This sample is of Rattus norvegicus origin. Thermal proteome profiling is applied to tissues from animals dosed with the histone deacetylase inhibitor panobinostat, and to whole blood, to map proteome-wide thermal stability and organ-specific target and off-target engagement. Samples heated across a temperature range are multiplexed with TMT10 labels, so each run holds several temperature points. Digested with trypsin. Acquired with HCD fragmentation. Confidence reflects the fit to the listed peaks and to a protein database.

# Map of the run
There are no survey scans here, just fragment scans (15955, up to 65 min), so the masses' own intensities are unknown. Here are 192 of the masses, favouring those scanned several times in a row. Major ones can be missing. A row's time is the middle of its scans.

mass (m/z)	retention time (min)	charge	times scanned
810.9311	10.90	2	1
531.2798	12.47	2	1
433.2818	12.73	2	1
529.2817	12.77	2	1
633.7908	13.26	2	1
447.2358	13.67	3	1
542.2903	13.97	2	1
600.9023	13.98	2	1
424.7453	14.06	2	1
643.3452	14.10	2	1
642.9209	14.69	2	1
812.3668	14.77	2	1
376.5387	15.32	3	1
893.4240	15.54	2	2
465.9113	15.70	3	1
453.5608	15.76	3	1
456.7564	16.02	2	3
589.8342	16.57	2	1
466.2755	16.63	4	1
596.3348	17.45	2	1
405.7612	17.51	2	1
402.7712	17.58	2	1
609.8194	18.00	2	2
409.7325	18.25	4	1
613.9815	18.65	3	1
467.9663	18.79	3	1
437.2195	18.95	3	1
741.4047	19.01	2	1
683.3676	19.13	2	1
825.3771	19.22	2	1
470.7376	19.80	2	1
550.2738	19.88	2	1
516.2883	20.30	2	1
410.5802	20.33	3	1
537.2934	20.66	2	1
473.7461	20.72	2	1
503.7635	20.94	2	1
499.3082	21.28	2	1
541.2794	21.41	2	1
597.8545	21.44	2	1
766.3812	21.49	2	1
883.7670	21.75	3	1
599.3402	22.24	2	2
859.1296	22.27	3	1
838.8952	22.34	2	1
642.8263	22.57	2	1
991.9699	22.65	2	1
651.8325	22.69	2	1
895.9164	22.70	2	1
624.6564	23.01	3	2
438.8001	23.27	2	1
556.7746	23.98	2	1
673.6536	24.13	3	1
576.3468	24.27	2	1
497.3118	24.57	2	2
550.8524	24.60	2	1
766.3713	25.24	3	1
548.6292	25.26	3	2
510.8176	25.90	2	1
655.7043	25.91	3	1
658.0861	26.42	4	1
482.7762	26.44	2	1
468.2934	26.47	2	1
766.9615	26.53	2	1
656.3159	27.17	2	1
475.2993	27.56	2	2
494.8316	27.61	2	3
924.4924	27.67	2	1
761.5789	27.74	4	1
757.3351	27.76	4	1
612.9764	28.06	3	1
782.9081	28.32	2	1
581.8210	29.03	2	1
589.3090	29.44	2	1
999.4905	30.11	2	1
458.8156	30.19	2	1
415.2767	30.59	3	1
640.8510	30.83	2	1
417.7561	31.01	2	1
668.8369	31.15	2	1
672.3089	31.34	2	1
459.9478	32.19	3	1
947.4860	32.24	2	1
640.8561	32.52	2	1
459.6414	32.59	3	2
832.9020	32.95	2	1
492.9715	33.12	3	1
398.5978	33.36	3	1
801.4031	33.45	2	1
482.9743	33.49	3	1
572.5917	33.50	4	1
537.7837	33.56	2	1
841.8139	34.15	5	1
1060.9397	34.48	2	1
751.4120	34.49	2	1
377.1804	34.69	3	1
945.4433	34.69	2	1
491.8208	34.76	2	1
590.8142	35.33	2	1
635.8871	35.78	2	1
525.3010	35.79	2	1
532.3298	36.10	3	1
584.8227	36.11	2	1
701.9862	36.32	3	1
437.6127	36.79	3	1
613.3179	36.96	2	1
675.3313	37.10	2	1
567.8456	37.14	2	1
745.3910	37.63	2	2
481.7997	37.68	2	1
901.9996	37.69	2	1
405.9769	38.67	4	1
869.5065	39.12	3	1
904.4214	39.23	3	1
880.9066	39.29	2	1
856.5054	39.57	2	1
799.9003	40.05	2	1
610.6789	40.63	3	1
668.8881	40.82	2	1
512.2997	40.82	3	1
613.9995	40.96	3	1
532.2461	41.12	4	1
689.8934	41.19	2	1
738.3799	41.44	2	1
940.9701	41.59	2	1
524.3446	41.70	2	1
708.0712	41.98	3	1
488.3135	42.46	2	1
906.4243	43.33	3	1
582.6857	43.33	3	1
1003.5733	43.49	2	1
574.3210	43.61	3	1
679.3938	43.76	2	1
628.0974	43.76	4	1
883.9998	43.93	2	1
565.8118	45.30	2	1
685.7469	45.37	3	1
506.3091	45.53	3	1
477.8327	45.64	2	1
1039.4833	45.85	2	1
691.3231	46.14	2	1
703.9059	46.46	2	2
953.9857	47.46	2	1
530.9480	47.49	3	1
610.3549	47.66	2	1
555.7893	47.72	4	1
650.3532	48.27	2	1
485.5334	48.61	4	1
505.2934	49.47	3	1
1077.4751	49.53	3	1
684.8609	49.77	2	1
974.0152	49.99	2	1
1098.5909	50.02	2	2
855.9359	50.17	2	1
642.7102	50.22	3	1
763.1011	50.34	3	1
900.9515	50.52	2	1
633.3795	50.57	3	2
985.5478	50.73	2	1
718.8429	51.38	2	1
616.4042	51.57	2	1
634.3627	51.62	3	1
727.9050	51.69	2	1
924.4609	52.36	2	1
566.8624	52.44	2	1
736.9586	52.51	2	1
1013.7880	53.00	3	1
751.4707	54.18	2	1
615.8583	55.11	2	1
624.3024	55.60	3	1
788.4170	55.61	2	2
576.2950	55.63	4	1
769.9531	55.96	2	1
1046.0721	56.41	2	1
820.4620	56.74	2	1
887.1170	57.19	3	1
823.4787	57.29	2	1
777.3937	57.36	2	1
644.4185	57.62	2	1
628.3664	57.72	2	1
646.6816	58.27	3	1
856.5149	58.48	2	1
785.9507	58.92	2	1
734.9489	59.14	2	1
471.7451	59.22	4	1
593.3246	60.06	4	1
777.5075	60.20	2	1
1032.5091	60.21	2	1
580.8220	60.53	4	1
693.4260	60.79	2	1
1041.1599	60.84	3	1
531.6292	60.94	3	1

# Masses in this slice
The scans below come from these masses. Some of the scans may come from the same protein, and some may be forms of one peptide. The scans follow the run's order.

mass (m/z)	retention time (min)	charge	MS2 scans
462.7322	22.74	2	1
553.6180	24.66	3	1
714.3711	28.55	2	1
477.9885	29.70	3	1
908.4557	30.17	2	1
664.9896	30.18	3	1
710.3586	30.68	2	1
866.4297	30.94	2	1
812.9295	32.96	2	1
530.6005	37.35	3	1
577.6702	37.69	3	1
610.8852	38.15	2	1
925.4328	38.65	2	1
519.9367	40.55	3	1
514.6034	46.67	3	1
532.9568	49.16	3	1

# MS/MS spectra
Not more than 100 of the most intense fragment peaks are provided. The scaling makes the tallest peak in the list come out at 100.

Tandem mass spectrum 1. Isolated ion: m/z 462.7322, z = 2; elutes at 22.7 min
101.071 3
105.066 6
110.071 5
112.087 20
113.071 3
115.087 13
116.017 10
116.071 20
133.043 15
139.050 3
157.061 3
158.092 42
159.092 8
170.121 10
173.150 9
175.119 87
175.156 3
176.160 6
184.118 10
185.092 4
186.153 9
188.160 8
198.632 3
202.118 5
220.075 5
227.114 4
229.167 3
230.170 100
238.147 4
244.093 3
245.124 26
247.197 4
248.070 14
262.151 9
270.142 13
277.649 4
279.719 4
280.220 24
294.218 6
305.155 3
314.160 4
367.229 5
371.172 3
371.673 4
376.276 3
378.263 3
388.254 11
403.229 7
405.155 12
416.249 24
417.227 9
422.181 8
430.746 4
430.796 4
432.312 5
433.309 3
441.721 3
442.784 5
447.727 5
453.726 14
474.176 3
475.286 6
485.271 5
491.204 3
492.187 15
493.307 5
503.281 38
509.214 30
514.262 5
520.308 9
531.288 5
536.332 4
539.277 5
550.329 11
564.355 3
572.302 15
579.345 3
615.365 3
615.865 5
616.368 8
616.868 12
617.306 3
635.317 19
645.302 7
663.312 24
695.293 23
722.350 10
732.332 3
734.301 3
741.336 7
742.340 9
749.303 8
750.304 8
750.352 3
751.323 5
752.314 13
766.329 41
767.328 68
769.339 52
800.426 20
ID: unassigned

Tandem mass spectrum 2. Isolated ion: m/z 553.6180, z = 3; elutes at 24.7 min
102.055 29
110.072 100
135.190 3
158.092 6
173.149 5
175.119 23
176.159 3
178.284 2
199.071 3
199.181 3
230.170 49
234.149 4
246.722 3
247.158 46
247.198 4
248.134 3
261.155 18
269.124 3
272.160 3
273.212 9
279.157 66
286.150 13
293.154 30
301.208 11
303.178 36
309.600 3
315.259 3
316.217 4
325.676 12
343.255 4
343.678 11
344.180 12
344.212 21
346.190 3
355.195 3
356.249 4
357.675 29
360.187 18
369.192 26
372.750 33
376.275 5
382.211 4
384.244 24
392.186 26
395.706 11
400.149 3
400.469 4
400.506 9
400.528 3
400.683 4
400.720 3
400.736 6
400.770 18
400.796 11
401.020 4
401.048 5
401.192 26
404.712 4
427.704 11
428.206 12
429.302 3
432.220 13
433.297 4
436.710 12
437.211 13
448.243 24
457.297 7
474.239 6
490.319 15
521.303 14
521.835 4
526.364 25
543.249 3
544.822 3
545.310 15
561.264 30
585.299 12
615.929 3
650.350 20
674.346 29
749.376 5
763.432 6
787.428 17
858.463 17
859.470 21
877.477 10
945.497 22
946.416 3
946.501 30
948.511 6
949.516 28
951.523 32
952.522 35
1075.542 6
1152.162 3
ID: (tmt)-AM(ox)HESALLEEQR [near certain, 99%]
Protein: Nuclear receptor co-repressor 1 (Ncor1, A0ABK0M011)
Peak labels: 175.119 -> y1, 303.178 -> y2, 432.220 -> y3, 561.264 -> y4, 674.346 -> y5, 787.428 -> y6, 858.463 -> y7, 945.497 -> y8, 301.208 -> b1, 448.243 -> b2, 585.299 -> b3, 293.154 -> b3(2+), 357.675 -> b4(2+), 401.192 -> b5(2+), 436.710 -> b6(2+), 158.092 -> y1-NH3, 286.150 -> y2-NH3, 543.249 -> y4-H2O, 384.244 -> b2-CH4SO, 521.303 -> b3-CH4SO, 392.186 -> b5-H2O(2+), 427.704 -> b6-H2O(2+), 273.212 -> a1, 272.160 -> int SAL, 102.055 -> imm(E), 110.072 -> imm(H), 230.170 -> cleaved tag, 428.206 -> b6-H2O(2+) iso1, 437.211 -> b6(2+) iso1

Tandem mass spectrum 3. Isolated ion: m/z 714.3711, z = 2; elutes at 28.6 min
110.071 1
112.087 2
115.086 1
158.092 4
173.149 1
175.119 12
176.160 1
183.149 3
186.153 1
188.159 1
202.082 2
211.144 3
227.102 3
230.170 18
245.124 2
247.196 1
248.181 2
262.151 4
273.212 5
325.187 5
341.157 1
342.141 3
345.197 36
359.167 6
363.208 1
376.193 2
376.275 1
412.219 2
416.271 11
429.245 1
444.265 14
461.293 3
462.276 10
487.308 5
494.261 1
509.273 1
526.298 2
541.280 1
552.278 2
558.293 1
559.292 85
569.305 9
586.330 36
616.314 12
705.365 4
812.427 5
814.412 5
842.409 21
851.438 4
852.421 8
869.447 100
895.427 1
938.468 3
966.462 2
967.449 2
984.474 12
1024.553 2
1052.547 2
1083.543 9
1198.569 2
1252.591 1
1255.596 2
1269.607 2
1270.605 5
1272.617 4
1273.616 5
ID: none found

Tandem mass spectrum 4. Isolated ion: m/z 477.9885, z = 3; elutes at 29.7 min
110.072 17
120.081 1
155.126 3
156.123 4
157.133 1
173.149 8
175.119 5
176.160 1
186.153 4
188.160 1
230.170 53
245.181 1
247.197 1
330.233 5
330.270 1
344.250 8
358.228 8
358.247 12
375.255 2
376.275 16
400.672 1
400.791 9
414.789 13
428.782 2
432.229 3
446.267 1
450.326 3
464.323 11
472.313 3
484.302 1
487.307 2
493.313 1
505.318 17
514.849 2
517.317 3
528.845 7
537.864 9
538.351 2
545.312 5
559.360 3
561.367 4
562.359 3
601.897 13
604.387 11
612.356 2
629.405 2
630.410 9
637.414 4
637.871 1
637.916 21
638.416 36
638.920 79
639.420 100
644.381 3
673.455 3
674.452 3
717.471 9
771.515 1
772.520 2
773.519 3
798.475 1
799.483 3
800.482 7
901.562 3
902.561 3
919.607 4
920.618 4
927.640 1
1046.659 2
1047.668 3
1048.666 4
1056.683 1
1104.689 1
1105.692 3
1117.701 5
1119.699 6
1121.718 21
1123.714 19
ID: (tmt)-K(tmt)AGLVEK(tmt) [very likely, 85%]
Protein: Arginase-1 (Arg1, P07824)
Peak labels: 376.275 -> y1, 505.318 -> y2, 604.387 -> y3, 717.471 -> y4, 358.247 -> b3(2+), 414.789 -> b4(2+), 927.640 -> b5, 464.323 -> b5(2+), 1056.683 -> b6, 528.845 -> b6(2+), 487.307 -> y2-H2O, 472.313 -> precursor-NH3(3+), 230.170 -> cleaved tag

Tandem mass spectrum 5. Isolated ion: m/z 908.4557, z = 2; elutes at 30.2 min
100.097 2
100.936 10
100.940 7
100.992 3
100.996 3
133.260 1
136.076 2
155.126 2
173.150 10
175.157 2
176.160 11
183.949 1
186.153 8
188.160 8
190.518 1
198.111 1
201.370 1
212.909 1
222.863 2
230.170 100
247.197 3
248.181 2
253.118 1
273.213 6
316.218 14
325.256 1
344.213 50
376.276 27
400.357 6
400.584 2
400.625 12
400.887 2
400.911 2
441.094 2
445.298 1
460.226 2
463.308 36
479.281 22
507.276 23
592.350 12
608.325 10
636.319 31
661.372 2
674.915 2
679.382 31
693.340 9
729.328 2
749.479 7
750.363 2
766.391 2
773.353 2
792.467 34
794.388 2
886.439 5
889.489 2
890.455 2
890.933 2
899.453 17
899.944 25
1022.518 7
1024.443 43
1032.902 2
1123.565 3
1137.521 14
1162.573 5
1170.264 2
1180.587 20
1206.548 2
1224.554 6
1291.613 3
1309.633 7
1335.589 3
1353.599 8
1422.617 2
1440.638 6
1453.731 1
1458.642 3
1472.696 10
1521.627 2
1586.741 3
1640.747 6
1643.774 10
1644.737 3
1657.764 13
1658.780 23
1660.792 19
ID: (tmt)-NYEGTDDISESK(tmt) [near certain, 99%]
Protein: Nuclear factor of activated T-cells, cytoplasmic 3 (Nfatc3, A0A0G2JTY4)
Peak labels: 376.276 -> y1, 463.308 -> y2, 592.350 -> y3, 679.382 -> y4, 792.467 -> y5, 1022.518 -> y7, 1123.565 -> y8, 1180.587 -> y9, 1309.633 -> y10, 1472.696 -> y11, 344.213 -> b1, 507.276 -> b2, 636.319 -> b3, 693.340 -> b4, 794.388 -> b5, 1024.443 -> b7, 1137.521 -> b8, 1224.554 -> b9, 1353.599 -> b10, 1440.638 -> b11, 445.298 -> y2-H2O, 661.372 -> y4-H2O, 889.489 -> y6-H2O, 1162.573 -> y9-H2O, 1291.613 -> y10-H2O, 1206.548 -> b9-H2O, 1335.589 -> b10-H2O, 1422.617 -> b11-H2O, 316.218 -> a1, 479.281 -> a2, 608.325 -> a3, 766.391 -> a5, 899.453 -> precursor-H2O(2+), 899.944 -> precursor-NH3(2+), 136.076 -> imm(Y), 230.170 -> cleaved tag

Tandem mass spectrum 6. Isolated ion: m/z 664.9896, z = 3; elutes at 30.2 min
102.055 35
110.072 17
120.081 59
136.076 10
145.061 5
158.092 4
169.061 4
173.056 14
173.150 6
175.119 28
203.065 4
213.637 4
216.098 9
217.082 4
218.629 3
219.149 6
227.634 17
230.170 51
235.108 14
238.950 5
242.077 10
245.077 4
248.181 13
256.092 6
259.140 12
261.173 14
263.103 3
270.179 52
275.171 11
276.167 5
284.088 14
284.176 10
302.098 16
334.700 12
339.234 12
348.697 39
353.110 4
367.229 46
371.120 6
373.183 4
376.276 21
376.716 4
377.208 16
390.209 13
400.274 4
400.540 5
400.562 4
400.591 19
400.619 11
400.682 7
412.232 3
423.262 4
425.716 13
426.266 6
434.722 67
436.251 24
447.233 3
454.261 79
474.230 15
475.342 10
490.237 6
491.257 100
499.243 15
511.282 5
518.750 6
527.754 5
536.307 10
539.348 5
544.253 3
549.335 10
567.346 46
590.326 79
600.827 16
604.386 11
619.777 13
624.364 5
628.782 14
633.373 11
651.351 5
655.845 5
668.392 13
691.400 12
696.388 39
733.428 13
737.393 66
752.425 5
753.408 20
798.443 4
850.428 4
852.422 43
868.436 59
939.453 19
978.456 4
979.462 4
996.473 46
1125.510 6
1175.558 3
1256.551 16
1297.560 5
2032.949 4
ID: (tmt)-HSLEGDEGSDFVTNTR [near certain, 99%]
Protein: Taxilin gamma (Txlng, A0A0G2QC39)
Peak labels: 175.119 -> y1, 276.167 -> y2, 390.209 -> y3, 491.257 -> y4, 590.326 -> y5, 737.393 -> y6, 852.422 -> y7, 939.453 -> y8, 996.473 -> y9, 1125.510 -> y10, 1297.560 -> y12, 367.229 -> b1, 454.261 -> b2, 227.634 -> b2(2+), 567.346 -> b3, 284.176 -> b3(2+), 696.388 -> b4, 348.697 -> b4(2+), 753.408 -> b5, 377.208 -> b5(2+), 868.436 -> b6, 434.722 -> b6(2+), 499.243 -> b7(2+), 527.754 -> b8(2+), 1256.551 -> b10, 628.782 -> b10(2+), 158.092 -> y1-NH3, 259.140 -> y2-NH3, 373.183 -> y3-NH3, 474.230 -> y4-NH3, 978.456 -> y9-H2O, 436.251 -> b2-H2O, 218.629 -> b2-H2O(2+), 549.335 -> b3-H2O, 275.171 -> b3-H2O(2+), 850.428 -> b6-H2O, 425.716 -> b6-H2O(2+), 979.462 -> b7-H2O, 490.237 -> b7-H2O(2+), 518.750 -> b8-H2O(2+), 619.777 -> b10-H2O(2+), 339.234 -> a1, 426.266 -> a2, 539.348 -> a3, 668.392 -> a4, 145.061 -> int GS, 173.056 -> int GD, 203.065 -> int SD, 216.098 -> int TN, 217.082 -> int DE-CO, 235.108 -> int DF-CO, 245.077 -> int DE, 263.103 -> int DF, 284.088 -> int EGD-H2O, 302.098 -> int EGD, 102.055 -> imm(E), 110.072 -> imm(H), 120.081 -> imm(F), 230.170 -> cleaved tag

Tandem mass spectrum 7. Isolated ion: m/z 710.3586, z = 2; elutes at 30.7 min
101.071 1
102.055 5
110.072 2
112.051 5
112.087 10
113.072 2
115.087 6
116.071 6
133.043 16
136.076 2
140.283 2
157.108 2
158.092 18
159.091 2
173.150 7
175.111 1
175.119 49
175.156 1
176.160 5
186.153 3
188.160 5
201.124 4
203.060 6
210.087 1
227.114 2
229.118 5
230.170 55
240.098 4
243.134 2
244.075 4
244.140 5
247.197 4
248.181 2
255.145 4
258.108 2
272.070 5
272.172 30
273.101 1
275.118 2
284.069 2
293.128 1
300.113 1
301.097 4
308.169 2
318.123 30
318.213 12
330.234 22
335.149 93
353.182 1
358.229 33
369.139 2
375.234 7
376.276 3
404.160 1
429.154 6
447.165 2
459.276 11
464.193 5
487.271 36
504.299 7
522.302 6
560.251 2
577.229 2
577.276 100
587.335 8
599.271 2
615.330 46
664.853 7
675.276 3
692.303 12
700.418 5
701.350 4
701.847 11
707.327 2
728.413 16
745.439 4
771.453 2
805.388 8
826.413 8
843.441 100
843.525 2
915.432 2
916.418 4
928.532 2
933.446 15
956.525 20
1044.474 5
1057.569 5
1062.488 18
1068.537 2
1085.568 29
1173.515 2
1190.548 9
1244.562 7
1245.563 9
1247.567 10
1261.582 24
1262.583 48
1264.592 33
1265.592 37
ID: (tmt)-QEQIDLEC(cam)R [near certain, 99%]
Protein: Nuclear receptor co-repressor 1 (Ncor1, A0ABK0M011)
Peak labels: 175.119 -> y1, 335.149 -> y2, 464.193 -> y3, 577.276 -> y4, 692.303 -> y5, 805.388 -> y6, 933.446 -> y7, 1062.488 -> y8, 358.229 -> b1, 487.271 -> b2, 615.330 -> b3, 728.413 -> b4, 843.441 -> b5, 956.525 -> b6, 1085.568 -> b7, 157.108 -> y1-H2O, 158.092 -> y1-NH3, 318.123 -> y2-NH3, 447.165 -> y3-NH3, 560.251 -> y4-NH3, 675.276 -> y5-NH3, 915.432 -> y7-H2O, 916.418 -> y7-NH3, 1044.474 -> y8-H2O, 826.413 -> b5-NH3, 1068.537 -> b7-NH3, 330.234 -> a1, 459.276 -> a2, 587.335 -> a3, 700.418 -> a4, 928.532 -> a6, 1057.569 -> a7, 701.350 -> precursor-H2O(2+), 701.847 -> precursor-NH3(2+), 201.124 -> int ID-CO, 229.118 -> int ID, 240.098 -> int EQ-H2O, 243.134 -> int LE, 258.108 -> int EQ, 101.071 -> imm(Q), 102.055 -> imm(E), 112.087 -> imm(R-NH3), 133.043 -> imm(C(cam)), 230.170 -> cleaved tag

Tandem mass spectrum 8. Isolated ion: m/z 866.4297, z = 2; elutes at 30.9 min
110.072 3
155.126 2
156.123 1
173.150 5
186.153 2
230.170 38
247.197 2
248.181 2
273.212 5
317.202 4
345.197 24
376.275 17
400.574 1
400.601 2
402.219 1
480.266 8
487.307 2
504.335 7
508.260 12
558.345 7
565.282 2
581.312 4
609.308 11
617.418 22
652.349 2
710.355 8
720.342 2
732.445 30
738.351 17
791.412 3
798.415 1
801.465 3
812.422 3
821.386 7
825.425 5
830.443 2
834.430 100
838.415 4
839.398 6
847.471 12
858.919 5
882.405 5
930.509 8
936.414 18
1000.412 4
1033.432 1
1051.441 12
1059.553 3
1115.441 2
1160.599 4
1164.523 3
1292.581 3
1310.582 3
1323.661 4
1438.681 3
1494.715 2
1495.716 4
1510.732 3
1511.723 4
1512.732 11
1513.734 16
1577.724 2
ID: (tmt)-DYTEM(ox)N(deam)DLQK(tmt) [near certain, 99%]
Protein: Glutathione peroxidase 1 (Gpx1, P04041)
Peak labels: 376.275 -> y1, 504.335 -> y2, 617.418 -> y3, 732.445 -> y4, 847.471 -> y5, 345.197 -> b1, 508.260 -> b2, 609.308 -> b3, 738.351 -> b4, 1000.412 -> b6, 1115.441 -> b7, 487.307 -> y2-NH3, 830.443 -> y5-NH3, 930.509 -> y6-CH4SO, 1059.553 -> y7-CH4SO, 1160.599 -> y8-CH4SO, 1323.661 -> y9-CH4SO, 720.342 -> b4-H2O, 821.386 -> b5-CH4SO, 936.414 -> b6-CH4SO, 1051.441 -> b7-CH4SO, 1164.523 -> b8-CH4SO, 1292.581 -> b9-CH4SO, 317.202 -> a1, 480.266 -> a2, 581.312 -> a3, 710.355 -> a4, 834.430 -> precursor-CH4SO(2+), 230.170 -> cleaved tag

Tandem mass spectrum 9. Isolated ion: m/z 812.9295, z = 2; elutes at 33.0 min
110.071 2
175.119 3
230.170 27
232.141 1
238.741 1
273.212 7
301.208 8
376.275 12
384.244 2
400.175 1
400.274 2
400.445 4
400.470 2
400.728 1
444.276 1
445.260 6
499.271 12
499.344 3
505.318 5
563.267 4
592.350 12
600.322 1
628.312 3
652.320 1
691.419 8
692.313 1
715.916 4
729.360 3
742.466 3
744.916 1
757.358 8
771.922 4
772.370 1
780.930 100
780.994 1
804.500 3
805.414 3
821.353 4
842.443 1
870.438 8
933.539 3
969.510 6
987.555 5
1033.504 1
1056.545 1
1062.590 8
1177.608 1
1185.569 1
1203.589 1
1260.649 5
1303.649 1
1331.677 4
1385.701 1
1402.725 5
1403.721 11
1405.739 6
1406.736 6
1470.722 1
ID: (tmt)-AM(ox)DEEIVSEK(tmt) [near certain, 99%]
Protein: Sodium/hydrogen exchanger 6 (Slc9a6, D3ZJ86)
Peak labels: 376.275 -> y1, 505.318 -> y2, 592.350 -> y3, 691.419 -> y4, 804.500 -> y5, 933.539 -> y6, 1062.590 -> y7, 1177.608 -> y8, 301.208 -> b1, 563.267 -> b3, 692.313 -> b4, 821.353 -> b5, 1033.504 -> b7, 1260.649 -> y9-CH4SO, 384.244 -> b2-CH4SO, 499.271 -> b3-CH4SO, 628.312 -> b4-CH4SO, 757.358 -> b5-CH4SO, 870.438 -> b6-CH4SO, 969.510 -> b7-CH4SO, 1056.545 -> b8-CH4SO, 273.212 -> a1, 780.930 -> precursor-CH4SO(2+), 230.170 -> cleaved tag

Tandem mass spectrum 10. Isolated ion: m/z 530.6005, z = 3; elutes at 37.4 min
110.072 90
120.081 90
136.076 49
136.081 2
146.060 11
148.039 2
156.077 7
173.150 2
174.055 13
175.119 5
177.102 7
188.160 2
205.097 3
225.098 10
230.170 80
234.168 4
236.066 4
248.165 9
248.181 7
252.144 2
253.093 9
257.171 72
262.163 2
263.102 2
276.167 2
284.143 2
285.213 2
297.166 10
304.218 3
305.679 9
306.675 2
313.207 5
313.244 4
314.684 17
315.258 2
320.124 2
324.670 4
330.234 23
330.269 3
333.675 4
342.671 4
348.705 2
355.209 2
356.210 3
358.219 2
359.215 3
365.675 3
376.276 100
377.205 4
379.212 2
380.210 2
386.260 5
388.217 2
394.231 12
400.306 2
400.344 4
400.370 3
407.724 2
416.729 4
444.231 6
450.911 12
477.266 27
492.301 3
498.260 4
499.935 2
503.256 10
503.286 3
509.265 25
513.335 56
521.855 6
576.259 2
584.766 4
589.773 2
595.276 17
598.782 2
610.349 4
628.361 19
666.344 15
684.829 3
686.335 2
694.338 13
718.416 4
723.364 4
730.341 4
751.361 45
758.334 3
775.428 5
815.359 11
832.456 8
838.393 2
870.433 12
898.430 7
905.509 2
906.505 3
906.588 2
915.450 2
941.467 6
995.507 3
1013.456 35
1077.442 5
ID: (tmt)-M(ox)W(diox)YGFDHK(tmt) [very likely, 90%]
Protein: Sodium/hydrogen exchanger 9 (Slc9a9, D4A7H1)
Peak labels: 376.276 -> y1, 513.335 -> y2, 257.171 -> y2(2+), 628.361 -> y3, 314.684 -> y3(2+), 775.428 -> y4, 388.217 -> y4(2+), 832.456 -> y5, 416.729 -> y5(2+), 995.507 -> y6, 498.260 -> y6(2+), 377.205 -> b1, 595.276 -> b2, 758.334 -> b3, 815.359 -> b4, 610.349 -> y3-H2O, 305.679 -> y3-H2O(2+), 379.212 -> y4-H2O(2+), 407.724 -> y5-H2O(2+), 598.782 -> y7-NH3(2+), 694.338 -> b3-CH4SO, 751.361 -> b4-CH4SO, 898.430 -> b5-CH4SO, 1013.456 -> b6-CH4SO, 730.341 -> a3, 509.265 -> precursor-CH4SO(3+), 177.102 -> int GF-CO, 205.097 -> int GF, 225.098 -> int DH-CO, 253.093 -> int DH, 263.102 -> int FD, 320.124 -> int GFD, 110.072 -> imm(H), 120.081 -> imm(F), 136.076 -> imm(Y), 230.170 -> cleaved tag

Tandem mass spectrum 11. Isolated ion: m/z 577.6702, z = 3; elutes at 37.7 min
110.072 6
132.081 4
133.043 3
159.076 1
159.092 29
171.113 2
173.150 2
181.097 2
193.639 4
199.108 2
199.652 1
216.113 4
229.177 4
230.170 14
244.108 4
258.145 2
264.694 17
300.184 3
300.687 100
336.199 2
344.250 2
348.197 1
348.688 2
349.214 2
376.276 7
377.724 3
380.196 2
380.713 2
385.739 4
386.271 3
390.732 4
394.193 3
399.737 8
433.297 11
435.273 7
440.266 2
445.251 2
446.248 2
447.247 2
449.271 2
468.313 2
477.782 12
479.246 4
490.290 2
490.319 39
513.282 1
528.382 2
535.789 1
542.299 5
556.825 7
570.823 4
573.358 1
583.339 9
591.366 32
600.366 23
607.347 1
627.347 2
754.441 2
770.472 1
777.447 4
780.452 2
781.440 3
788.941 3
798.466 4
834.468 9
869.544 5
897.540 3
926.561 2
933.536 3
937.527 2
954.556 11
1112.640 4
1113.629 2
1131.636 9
ID: (tmt)-RVDPTVGWTGGK(tmt) [near certain, 99%]
Protein: Cleavage and polyadenylation specific factor 1 (Cpsf1, A0A0G2JYV2)
Peak labels: 376.276 -> y1, 433.297 -> y2, 490.319 -> y3, 591.366 -> y4, 777.447 -> y5, 834.468 -> y6, 933.536 -> y7, 1131.636 -> y9, 386.271 -> b1, 193.639 -> b1(2+), 600.366 -> b3, 300.687 -> b3(2+), 349.214 -> b4(2+), 798.466 -> b5, 399.737 -> b5(2+), 897.540 -> b6, 449.271 -> b6(2+), 954.556 -> b7, 477.782 -> b7(2+), 570.823 -> b8(2+), 573.358 -> y4-H2O, 380.713 -> y5-NH3(2+), 1113.629 -> y9-H2O, 468.313 -> b2-NH3, 583.339 -> b3-NH3, 780.452 -> b5-H2O, 781.440 -> b5-NH3, 390.732 -> b5-H2O(2+), 440.266 -> b6-H2O(2+), 937.527 -> b7-NH3, 770.472 -> a5, 869.544 -> a6, 926.561 -> a7, 159.076 -> int TG, 171.113 -> int PT-CO, 181.097 -> int PT-H2O, 199.108 -> int PT, 216.113 -> int GW-CO, 244.108 -> int GW, 258.145 -> int TVG, 159.092 -> imm(W), 230.170 -> cleaved tag

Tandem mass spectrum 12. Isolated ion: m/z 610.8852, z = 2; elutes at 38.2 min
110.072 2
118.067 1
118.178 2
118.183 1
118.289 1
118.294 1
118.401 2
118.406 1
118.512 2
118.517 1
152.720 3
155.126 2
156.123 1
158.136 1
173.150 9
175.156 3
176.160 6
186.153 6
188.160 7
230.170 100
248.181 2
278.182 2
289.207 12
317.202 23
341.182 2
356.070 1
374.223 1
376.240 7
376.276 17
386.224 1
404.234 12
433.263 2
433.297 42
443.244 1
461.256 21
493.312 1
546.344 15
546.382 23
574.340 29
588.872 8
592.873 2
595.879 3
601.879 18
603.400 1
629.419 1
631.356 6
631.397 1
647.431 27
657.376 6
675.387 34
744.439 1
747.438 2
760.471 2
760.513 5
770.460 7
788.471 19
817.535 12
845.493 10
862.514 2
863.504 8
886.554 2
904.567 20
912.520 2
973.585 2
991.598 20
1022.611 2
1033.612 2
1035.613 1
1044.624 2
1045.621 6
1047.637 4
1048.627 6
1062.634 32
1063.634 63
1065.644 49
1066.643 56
ID: (tmt)-SSGLTLGK(tmt) [near certain, 99%]
Protein: Sodium/hydrogen exchanger 9 (Slc9a9, D4A7H1)
Peak labels: 376.276 -> y1, 433.297 -> y2, 546.382 -> y3, 647.431 -> y4, 760.513 -> y5, 817.535 -> y6, 904.567 -> y7, 317.202 -> b1, 404.234 -> b2, 461.256 -> b3, 574.340 -> b4, 675.387 -> b5, 788.471 -> b6, 845.493 -> b7, 629.419 -> y4-H2O, 886.554 -> y7-H2O, 386.224 -> b2-H2O, 443.244 -> b3-H2O, 657.376 -> b5-H2O, 770.460 -> b6-H2O, 289.207 -> a1, 376.240 -> a2, 433.263 -> a3, 546.344 -> a4, 601.879 -> precursor-H2O(2+), 230.170 -> cleaved tag

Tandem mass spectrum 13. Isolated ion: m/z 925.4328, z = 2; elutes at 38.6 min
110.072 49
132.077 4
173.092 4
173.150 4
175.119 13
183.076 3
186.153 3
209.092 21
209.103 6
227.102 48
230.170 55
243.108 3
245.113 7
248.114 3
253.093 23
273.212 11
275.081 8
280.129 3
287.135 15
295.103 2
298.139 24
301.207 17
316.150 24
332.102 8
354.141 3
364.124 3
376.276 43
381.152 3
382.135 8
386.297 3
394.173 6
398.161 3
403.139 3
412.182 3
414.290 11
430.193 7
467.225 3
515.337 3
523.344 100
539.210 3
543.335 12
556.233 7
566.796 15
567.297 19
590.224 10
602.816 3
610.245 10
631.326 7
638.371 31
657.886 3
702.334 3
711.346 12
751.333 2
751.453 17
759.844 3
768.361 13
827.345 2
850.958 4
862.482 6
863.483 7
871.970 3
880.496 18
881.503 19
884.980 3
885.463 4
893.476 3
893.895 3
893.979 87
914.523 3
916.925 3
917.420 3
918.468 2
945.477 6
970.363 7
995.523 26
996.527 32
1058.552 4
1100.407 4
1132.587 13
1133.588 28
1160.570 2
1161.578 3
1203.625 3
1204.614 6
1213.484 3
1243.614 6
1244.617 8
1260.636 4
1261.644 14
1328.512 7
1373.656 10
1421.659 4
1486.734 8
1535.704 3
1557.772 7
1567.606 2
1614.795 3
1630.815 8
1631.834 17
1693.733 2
ID: (ac)-TTANC(cam)GAHDELDFK(tmt) [near certain, 99%]
Protein: Nuclear factor of activated T-cells, cytoplasmic 3 (Nfatc3, A0A0G2JTY4)
Peak labels: 376.276 -> y1, 523.344 -> y2, 638.371 -> y3, 751.453 -> y4, 880.496 -> y5, 995.523 -> y6, 1132.587 -> y7, 566.796 -> y7(2+), 1203.625 -> y8, 1260.636 -> y9, 245.113 -> b2, 316.150 -> b3, 430.193 -> b4, 590.224 -> b5, 970.363 -> b9, 862.482 -> y5-H2O, 1243.614 -> y9-NH3, 702.334 -> y10-NH3(2+), 227.102 -> b2-H2O, 298.139 -> b3-H2O, 412.182 -> b4-H2O, 916.925 -> precursor-NH3(2+), 173.092 -> int TA, 209.103 -> int AH, 253.093 -> int HD, 275.081 -> int NC(cam), 287.135 -> int TAN, 332.102 -> int NC(cam)G, 364.124 -> int HDE-H2O, 381.152 -> int GAHD, 382.135 -> int HDE, 403.139 -> int ANC(cam)G, 110.072 -> imm(H), 230.170 -> cleaved tag, 567.297 -> y7(2+) iso1, 881.503 -> y5 iso1, 917.420 -> precursor-NH3(2+) iso1, 996.527 -> y6 iso1, 1244.617 -> y9-NH3 iso1

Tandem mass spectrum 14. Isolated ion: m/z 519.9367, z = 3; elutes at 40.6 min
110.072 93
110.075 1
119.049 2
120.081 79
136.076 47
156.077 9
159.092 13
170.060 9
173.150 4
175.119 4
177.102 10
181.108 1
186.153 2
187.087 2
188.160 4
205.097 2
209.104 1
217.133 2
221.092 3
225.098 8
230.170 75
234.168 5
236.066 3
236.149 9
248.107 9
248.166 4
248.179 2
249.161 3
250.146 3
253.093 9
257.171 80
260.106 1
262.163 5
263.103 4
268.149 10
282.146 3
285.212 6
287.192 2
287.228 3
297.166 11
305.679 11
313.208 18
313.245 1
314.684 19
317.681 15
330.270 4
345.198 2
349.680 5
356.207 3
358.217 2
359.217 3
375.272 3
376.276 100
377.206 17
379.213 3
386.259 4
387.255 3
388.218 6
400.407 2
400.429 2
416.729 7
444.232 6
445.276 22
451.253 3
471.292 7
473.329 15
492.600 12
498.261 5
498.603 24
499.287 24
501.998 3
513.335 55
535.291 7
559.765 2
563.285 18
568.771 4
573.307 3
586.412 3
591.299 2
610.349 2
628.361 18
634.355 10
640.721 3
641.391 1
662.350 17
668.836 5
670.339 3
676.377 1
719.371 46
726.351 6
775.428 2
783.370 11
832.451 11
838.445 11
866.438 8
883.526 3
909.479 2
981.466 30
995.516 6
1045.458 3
Against scan 10, this peptide measures about 31.99 Da lighter. Shared peaks include scan 10's y3, y3(2+), y4, y4(2+), y5, y5(2+), y6 and y6(2+). Moved by the same mass: that scan's b2 to 563.285, b3 to 726.351, b4 to 783.370.
ID: (tmt)-M(ox)WYGFDHK(tmt) [near certain, 99%]
Protein: Sodium/hydrogen exchanger 9 (Slc9a9, D4A7H1)
Peak labels: 376.276 -> y1, 513.335 -> y2, 257.171 -> y2(2+), 628.361 -> y3, 314.684 -> y3(2+), 775.428 -> y4, 388.218 -> y4(2+), 832.451 -> y5, 416.729 -> y5(2+), 995.516 -> y6, 498.261 -> y6(2+), 591.299 -> y7(2+), 377.206 -> b1, 563.285 -> b2, 726.351 -> b3, 783.370 -> b4, 1045.458 -> b6, 610.349 -> y3-H2O, 305.679 -> y3-H2O(2+), 379.213 -> y4-H2O(2+), 499.287 -> b2-CH4SO, 662.350 -> b3-CH4SO, 719.371 -> b4-CH4SO, 866.438 -> b5-CH4SO, 981.466 -> b6-CH4SO, 535.291 -> a2, 498.603 -> precursor-CH4SO(3+), 177.102 -> int GF-CO, 205.097 -> int GF, 221.092 -> int YG, 225.098 -> int DH-CO, 253.093 -> int DH, 263.103 -> int FD, 110.072 -> imm(H), 120.081 -> imm(F), 136.076 -> imm(Y), 159.092 -> imm(W), 230.170 -> cleaved tag

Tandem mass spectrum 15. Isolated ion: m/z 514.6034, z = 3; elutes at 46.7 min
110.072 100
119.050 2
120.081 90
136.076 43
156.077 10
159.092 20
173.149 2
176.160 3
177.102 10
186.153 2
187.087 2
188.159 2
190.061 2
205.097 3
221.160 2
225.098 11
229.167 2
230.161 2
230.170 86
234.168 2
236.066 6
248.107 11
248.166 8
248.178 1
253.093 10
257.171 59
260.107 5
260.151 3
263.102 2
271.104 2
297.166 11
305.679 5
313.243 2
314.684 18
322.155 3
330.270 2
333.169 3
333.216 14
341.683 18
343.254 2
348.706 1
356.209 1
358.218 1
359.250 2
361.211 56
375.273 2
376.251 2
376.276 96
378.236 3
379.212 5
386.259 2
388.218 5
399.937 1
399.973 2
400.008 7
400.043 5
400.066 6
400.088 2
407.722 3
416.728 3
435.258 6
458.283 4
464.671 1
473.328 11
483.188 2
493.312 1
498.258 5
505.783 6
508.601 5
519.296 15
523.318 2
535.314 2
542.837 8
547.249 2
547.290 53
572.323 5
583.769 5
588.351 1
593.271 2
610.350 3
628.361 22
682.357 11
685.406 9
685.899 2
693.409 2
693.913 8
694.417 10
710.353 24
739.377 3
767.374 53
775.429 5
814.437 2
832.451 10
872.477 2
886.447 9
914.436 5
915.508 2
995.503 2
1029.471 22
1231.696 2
Relative to scan 14, this peptide measures about 16.00 Da lighter. Recurring here: that scan's y2(2+), y3, y3(2+), y4, y4(2+), y5, y5(2+) and y6(2+). Moved by the same mass: scan 14's b1 to 361.211, b2 to 547.290, b3 to 710.353, b4 to 767.374, b6 to 1029.471.
ID: (tmt)-MWYGFDHK(tmt) [near certain, 99%]
Protein: Sodium/hydrogen exchanger 9 (Slc9a9, D4A7H1)
Peak labels: 376.276 -> y1, 257.171 -> y2(2+), 628.361 -> y3, 314.684 -> y3(2+), 775.429 -> y4, 388.218 -> y4(2+), 832.451 -> y5, 416.728 -> y5(2+), 498.258 -> y6(2+), 361.211 -> b1, 547.290 -> b2, 710.353 -> b3, 767.374 -> b4, 914.436 -> b5, 1029.471 -> b6, 583.769 -> b7(2+), 359.250 -> y1-NH3, 610.350 -> y3-H2O, 305.679 -> y3-H2O(2+), 379.212 -> y4-H2O(2+), 814.437 -> y5-H2O, 407.722 -> y5-H2O(2+), 333.216 -> a1, 519.296 -> a2, 682.357 -> a3, 739.377 -> a4, 886.447 -> a5, 508.601 -> precursor-H2O(3+), 177.102 -> int GF-CO, 205.097 -> int GF, 225.098 -> int DH-CO, 253.093 -> int DH, 263.102 -> int FD, 483.188 -> int YGFD, 110.072 -> imm(H), 120.081 -> imm(F), 136.076 -> imm(Y), 159.092 -> imm(W), 230.170 -> cleaved tag

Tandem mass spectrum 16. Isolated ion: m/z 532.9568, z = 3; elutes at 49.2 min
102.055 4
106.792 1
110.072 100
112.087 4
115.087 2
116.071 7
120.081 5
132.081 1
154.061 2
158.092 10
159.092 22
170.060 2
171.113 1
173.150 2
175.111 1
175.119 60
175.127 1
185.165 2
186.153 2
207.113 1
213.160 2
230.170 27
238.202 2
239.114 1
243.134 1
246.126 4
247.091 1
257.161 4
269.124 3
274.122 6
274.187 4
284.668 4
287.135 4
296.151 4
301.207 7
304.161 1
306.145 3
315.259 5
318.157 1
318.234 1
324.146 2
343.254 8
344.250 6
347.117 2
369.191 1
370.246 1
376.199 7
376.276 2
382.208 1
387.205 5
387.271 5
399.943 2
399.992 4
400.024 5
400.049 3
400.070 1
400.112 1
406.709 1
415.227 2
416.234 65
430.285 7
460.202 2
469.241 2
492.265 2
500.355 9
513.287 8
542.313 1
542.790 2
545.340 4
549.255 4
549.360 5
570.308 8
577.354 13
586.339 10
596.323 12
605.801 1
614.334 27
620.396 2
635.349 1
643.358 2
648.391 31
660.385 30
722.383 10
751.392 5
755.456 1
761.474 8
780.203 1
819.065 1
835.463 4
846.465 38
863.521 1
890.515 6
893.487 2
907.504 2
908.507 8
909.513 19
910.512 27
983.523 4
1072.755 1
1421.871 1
ID: (tmt)-ADPTHWC(cam)LLVR [near certain, 99%]
Protein: Cleavage and polyadenylation specific factor 1 (Cpsf1, A0A0G2JYV2)
Peak labels: 175.119 -> y1, 274.187 -> y2, 387.271 -> y3, 500.355 -> y4, 660.385 -> y5, 846.465 -> y6, 983.523 -> y7, 492.265 -> y7(2+), 542.790 -> y8(2+), 301.207 -> b1, 416.234 -> b2, 513.287 -> b3, 614.334 -> b4, 751.392 -> b5, 376.199 -> b5(2+), 469.241 -> b6(2+), 549.255 -> b7(2+), 605.801 -> b8(2+), 158.092 -> y1-NH3, 257.161 -> y2-NH3, 370.246 -> y3-NH3, 643.358 -> y5-NH3, 415.227 -> y6-NH3(2+), 596.323 -> b4-H2O, 586.339 -> a4, 185.165 -> int LV-CO, 213.160 -> int LV, 239.114 -> int TH, 246.126 -> int C(cam)L-CO, 274.122 -> int C(cam)L, 296.151 -> int HW-CO, 324.146 -> int HW, 347.117 -> int WC(cam), 387.205 -> int C(cam)LL, 460.202 -> int WC(cam)L, 110.072 -> imm(H), 112.087 -> imm(R-NH3), 159.092 -> imm(W), 230.170 -> cleaved tag

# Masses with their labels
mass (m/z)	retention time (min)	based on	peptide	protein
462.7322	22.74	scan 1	no label	-
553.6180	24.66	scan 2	(tmt)-AM(ox)HESALLEEQR	Ncor1
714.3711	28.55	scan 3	no label	-
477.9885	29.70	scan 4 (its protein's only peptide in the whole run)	(tmt)-K(tmt)AGLVEK(tmt)	Arg1 (rests on one peptide)
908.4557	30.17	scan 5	(tmt)-NYEGTDDISESK(tmt)	Nfatc3
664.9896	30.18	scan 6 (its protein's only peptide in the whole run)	(tmt)-HSLEGDEGSDFVTNTR	Txlng (rests on one peptide)
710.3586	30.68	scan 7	(tmt)-QEQIDLEC(cam)R	Ncor1
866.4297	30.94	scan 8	(tmt)-DYTEM(ox)N(deam)DLQK(tmt)	Gpx1
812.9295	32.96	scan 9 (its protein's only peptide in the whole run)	(tmt)-AM(ox)DEEIVSEK(tmt)	Slc9a6 (rests on one peptide)
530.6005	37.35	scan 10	(tmt)-M(ox)W(diox)YGFDHK(tmt)	Slc9a9
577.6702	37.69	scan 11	(tmt)-RVDPTVGWTGGK(tmt)	Cpsf1
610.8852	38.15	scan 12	(tmt)-SSGLTLGK(tmt)	Slc9a9
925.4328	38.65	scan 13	(ac)-TTANC(cam)GAHDELDFK(tmt)	Nfatc3
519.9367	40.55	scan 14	(tmt)-M(ox)WYGFDHK(tmt)	Slc9a9
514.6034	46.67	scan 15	(tmt)-MWYGFDHK(tmt)	Slc9a9
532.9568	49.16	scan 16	(tmt)-ADPTHWC(cam)LLVR	Cpsf1

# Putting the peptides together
- Scans 2 and 7: 2 peptides of Nuclear receptor co-repressor 1 (Ncor1, A0ABK0M011). These scans cover residues 1000-1011 and 1014-1022 of its 2547 residues.
- Scans 5 and 13: 2 peptides of Nuclear factor of activated T-cells, cytoplasmic 3 (Nfatc3, A0A0G2JTY4). These scans cover residues 2-15 and 86-97 of its 1076 residues.
- Scans 10, 12, 14 and 15: 2 peptides of Sodium/hydrogen exchanger 9 (Slc9a9, D4A7H1). These scans cover residues 527-534 and 610-617 of its 644 residues.
- Scans 11 and 16: 2 peptides of Cleavage and polyadenylation specific factor 1 (Cpsf1, A0A0G2JYV2). These scans cover residues 423-434 and 775-785 of its 1484 residues.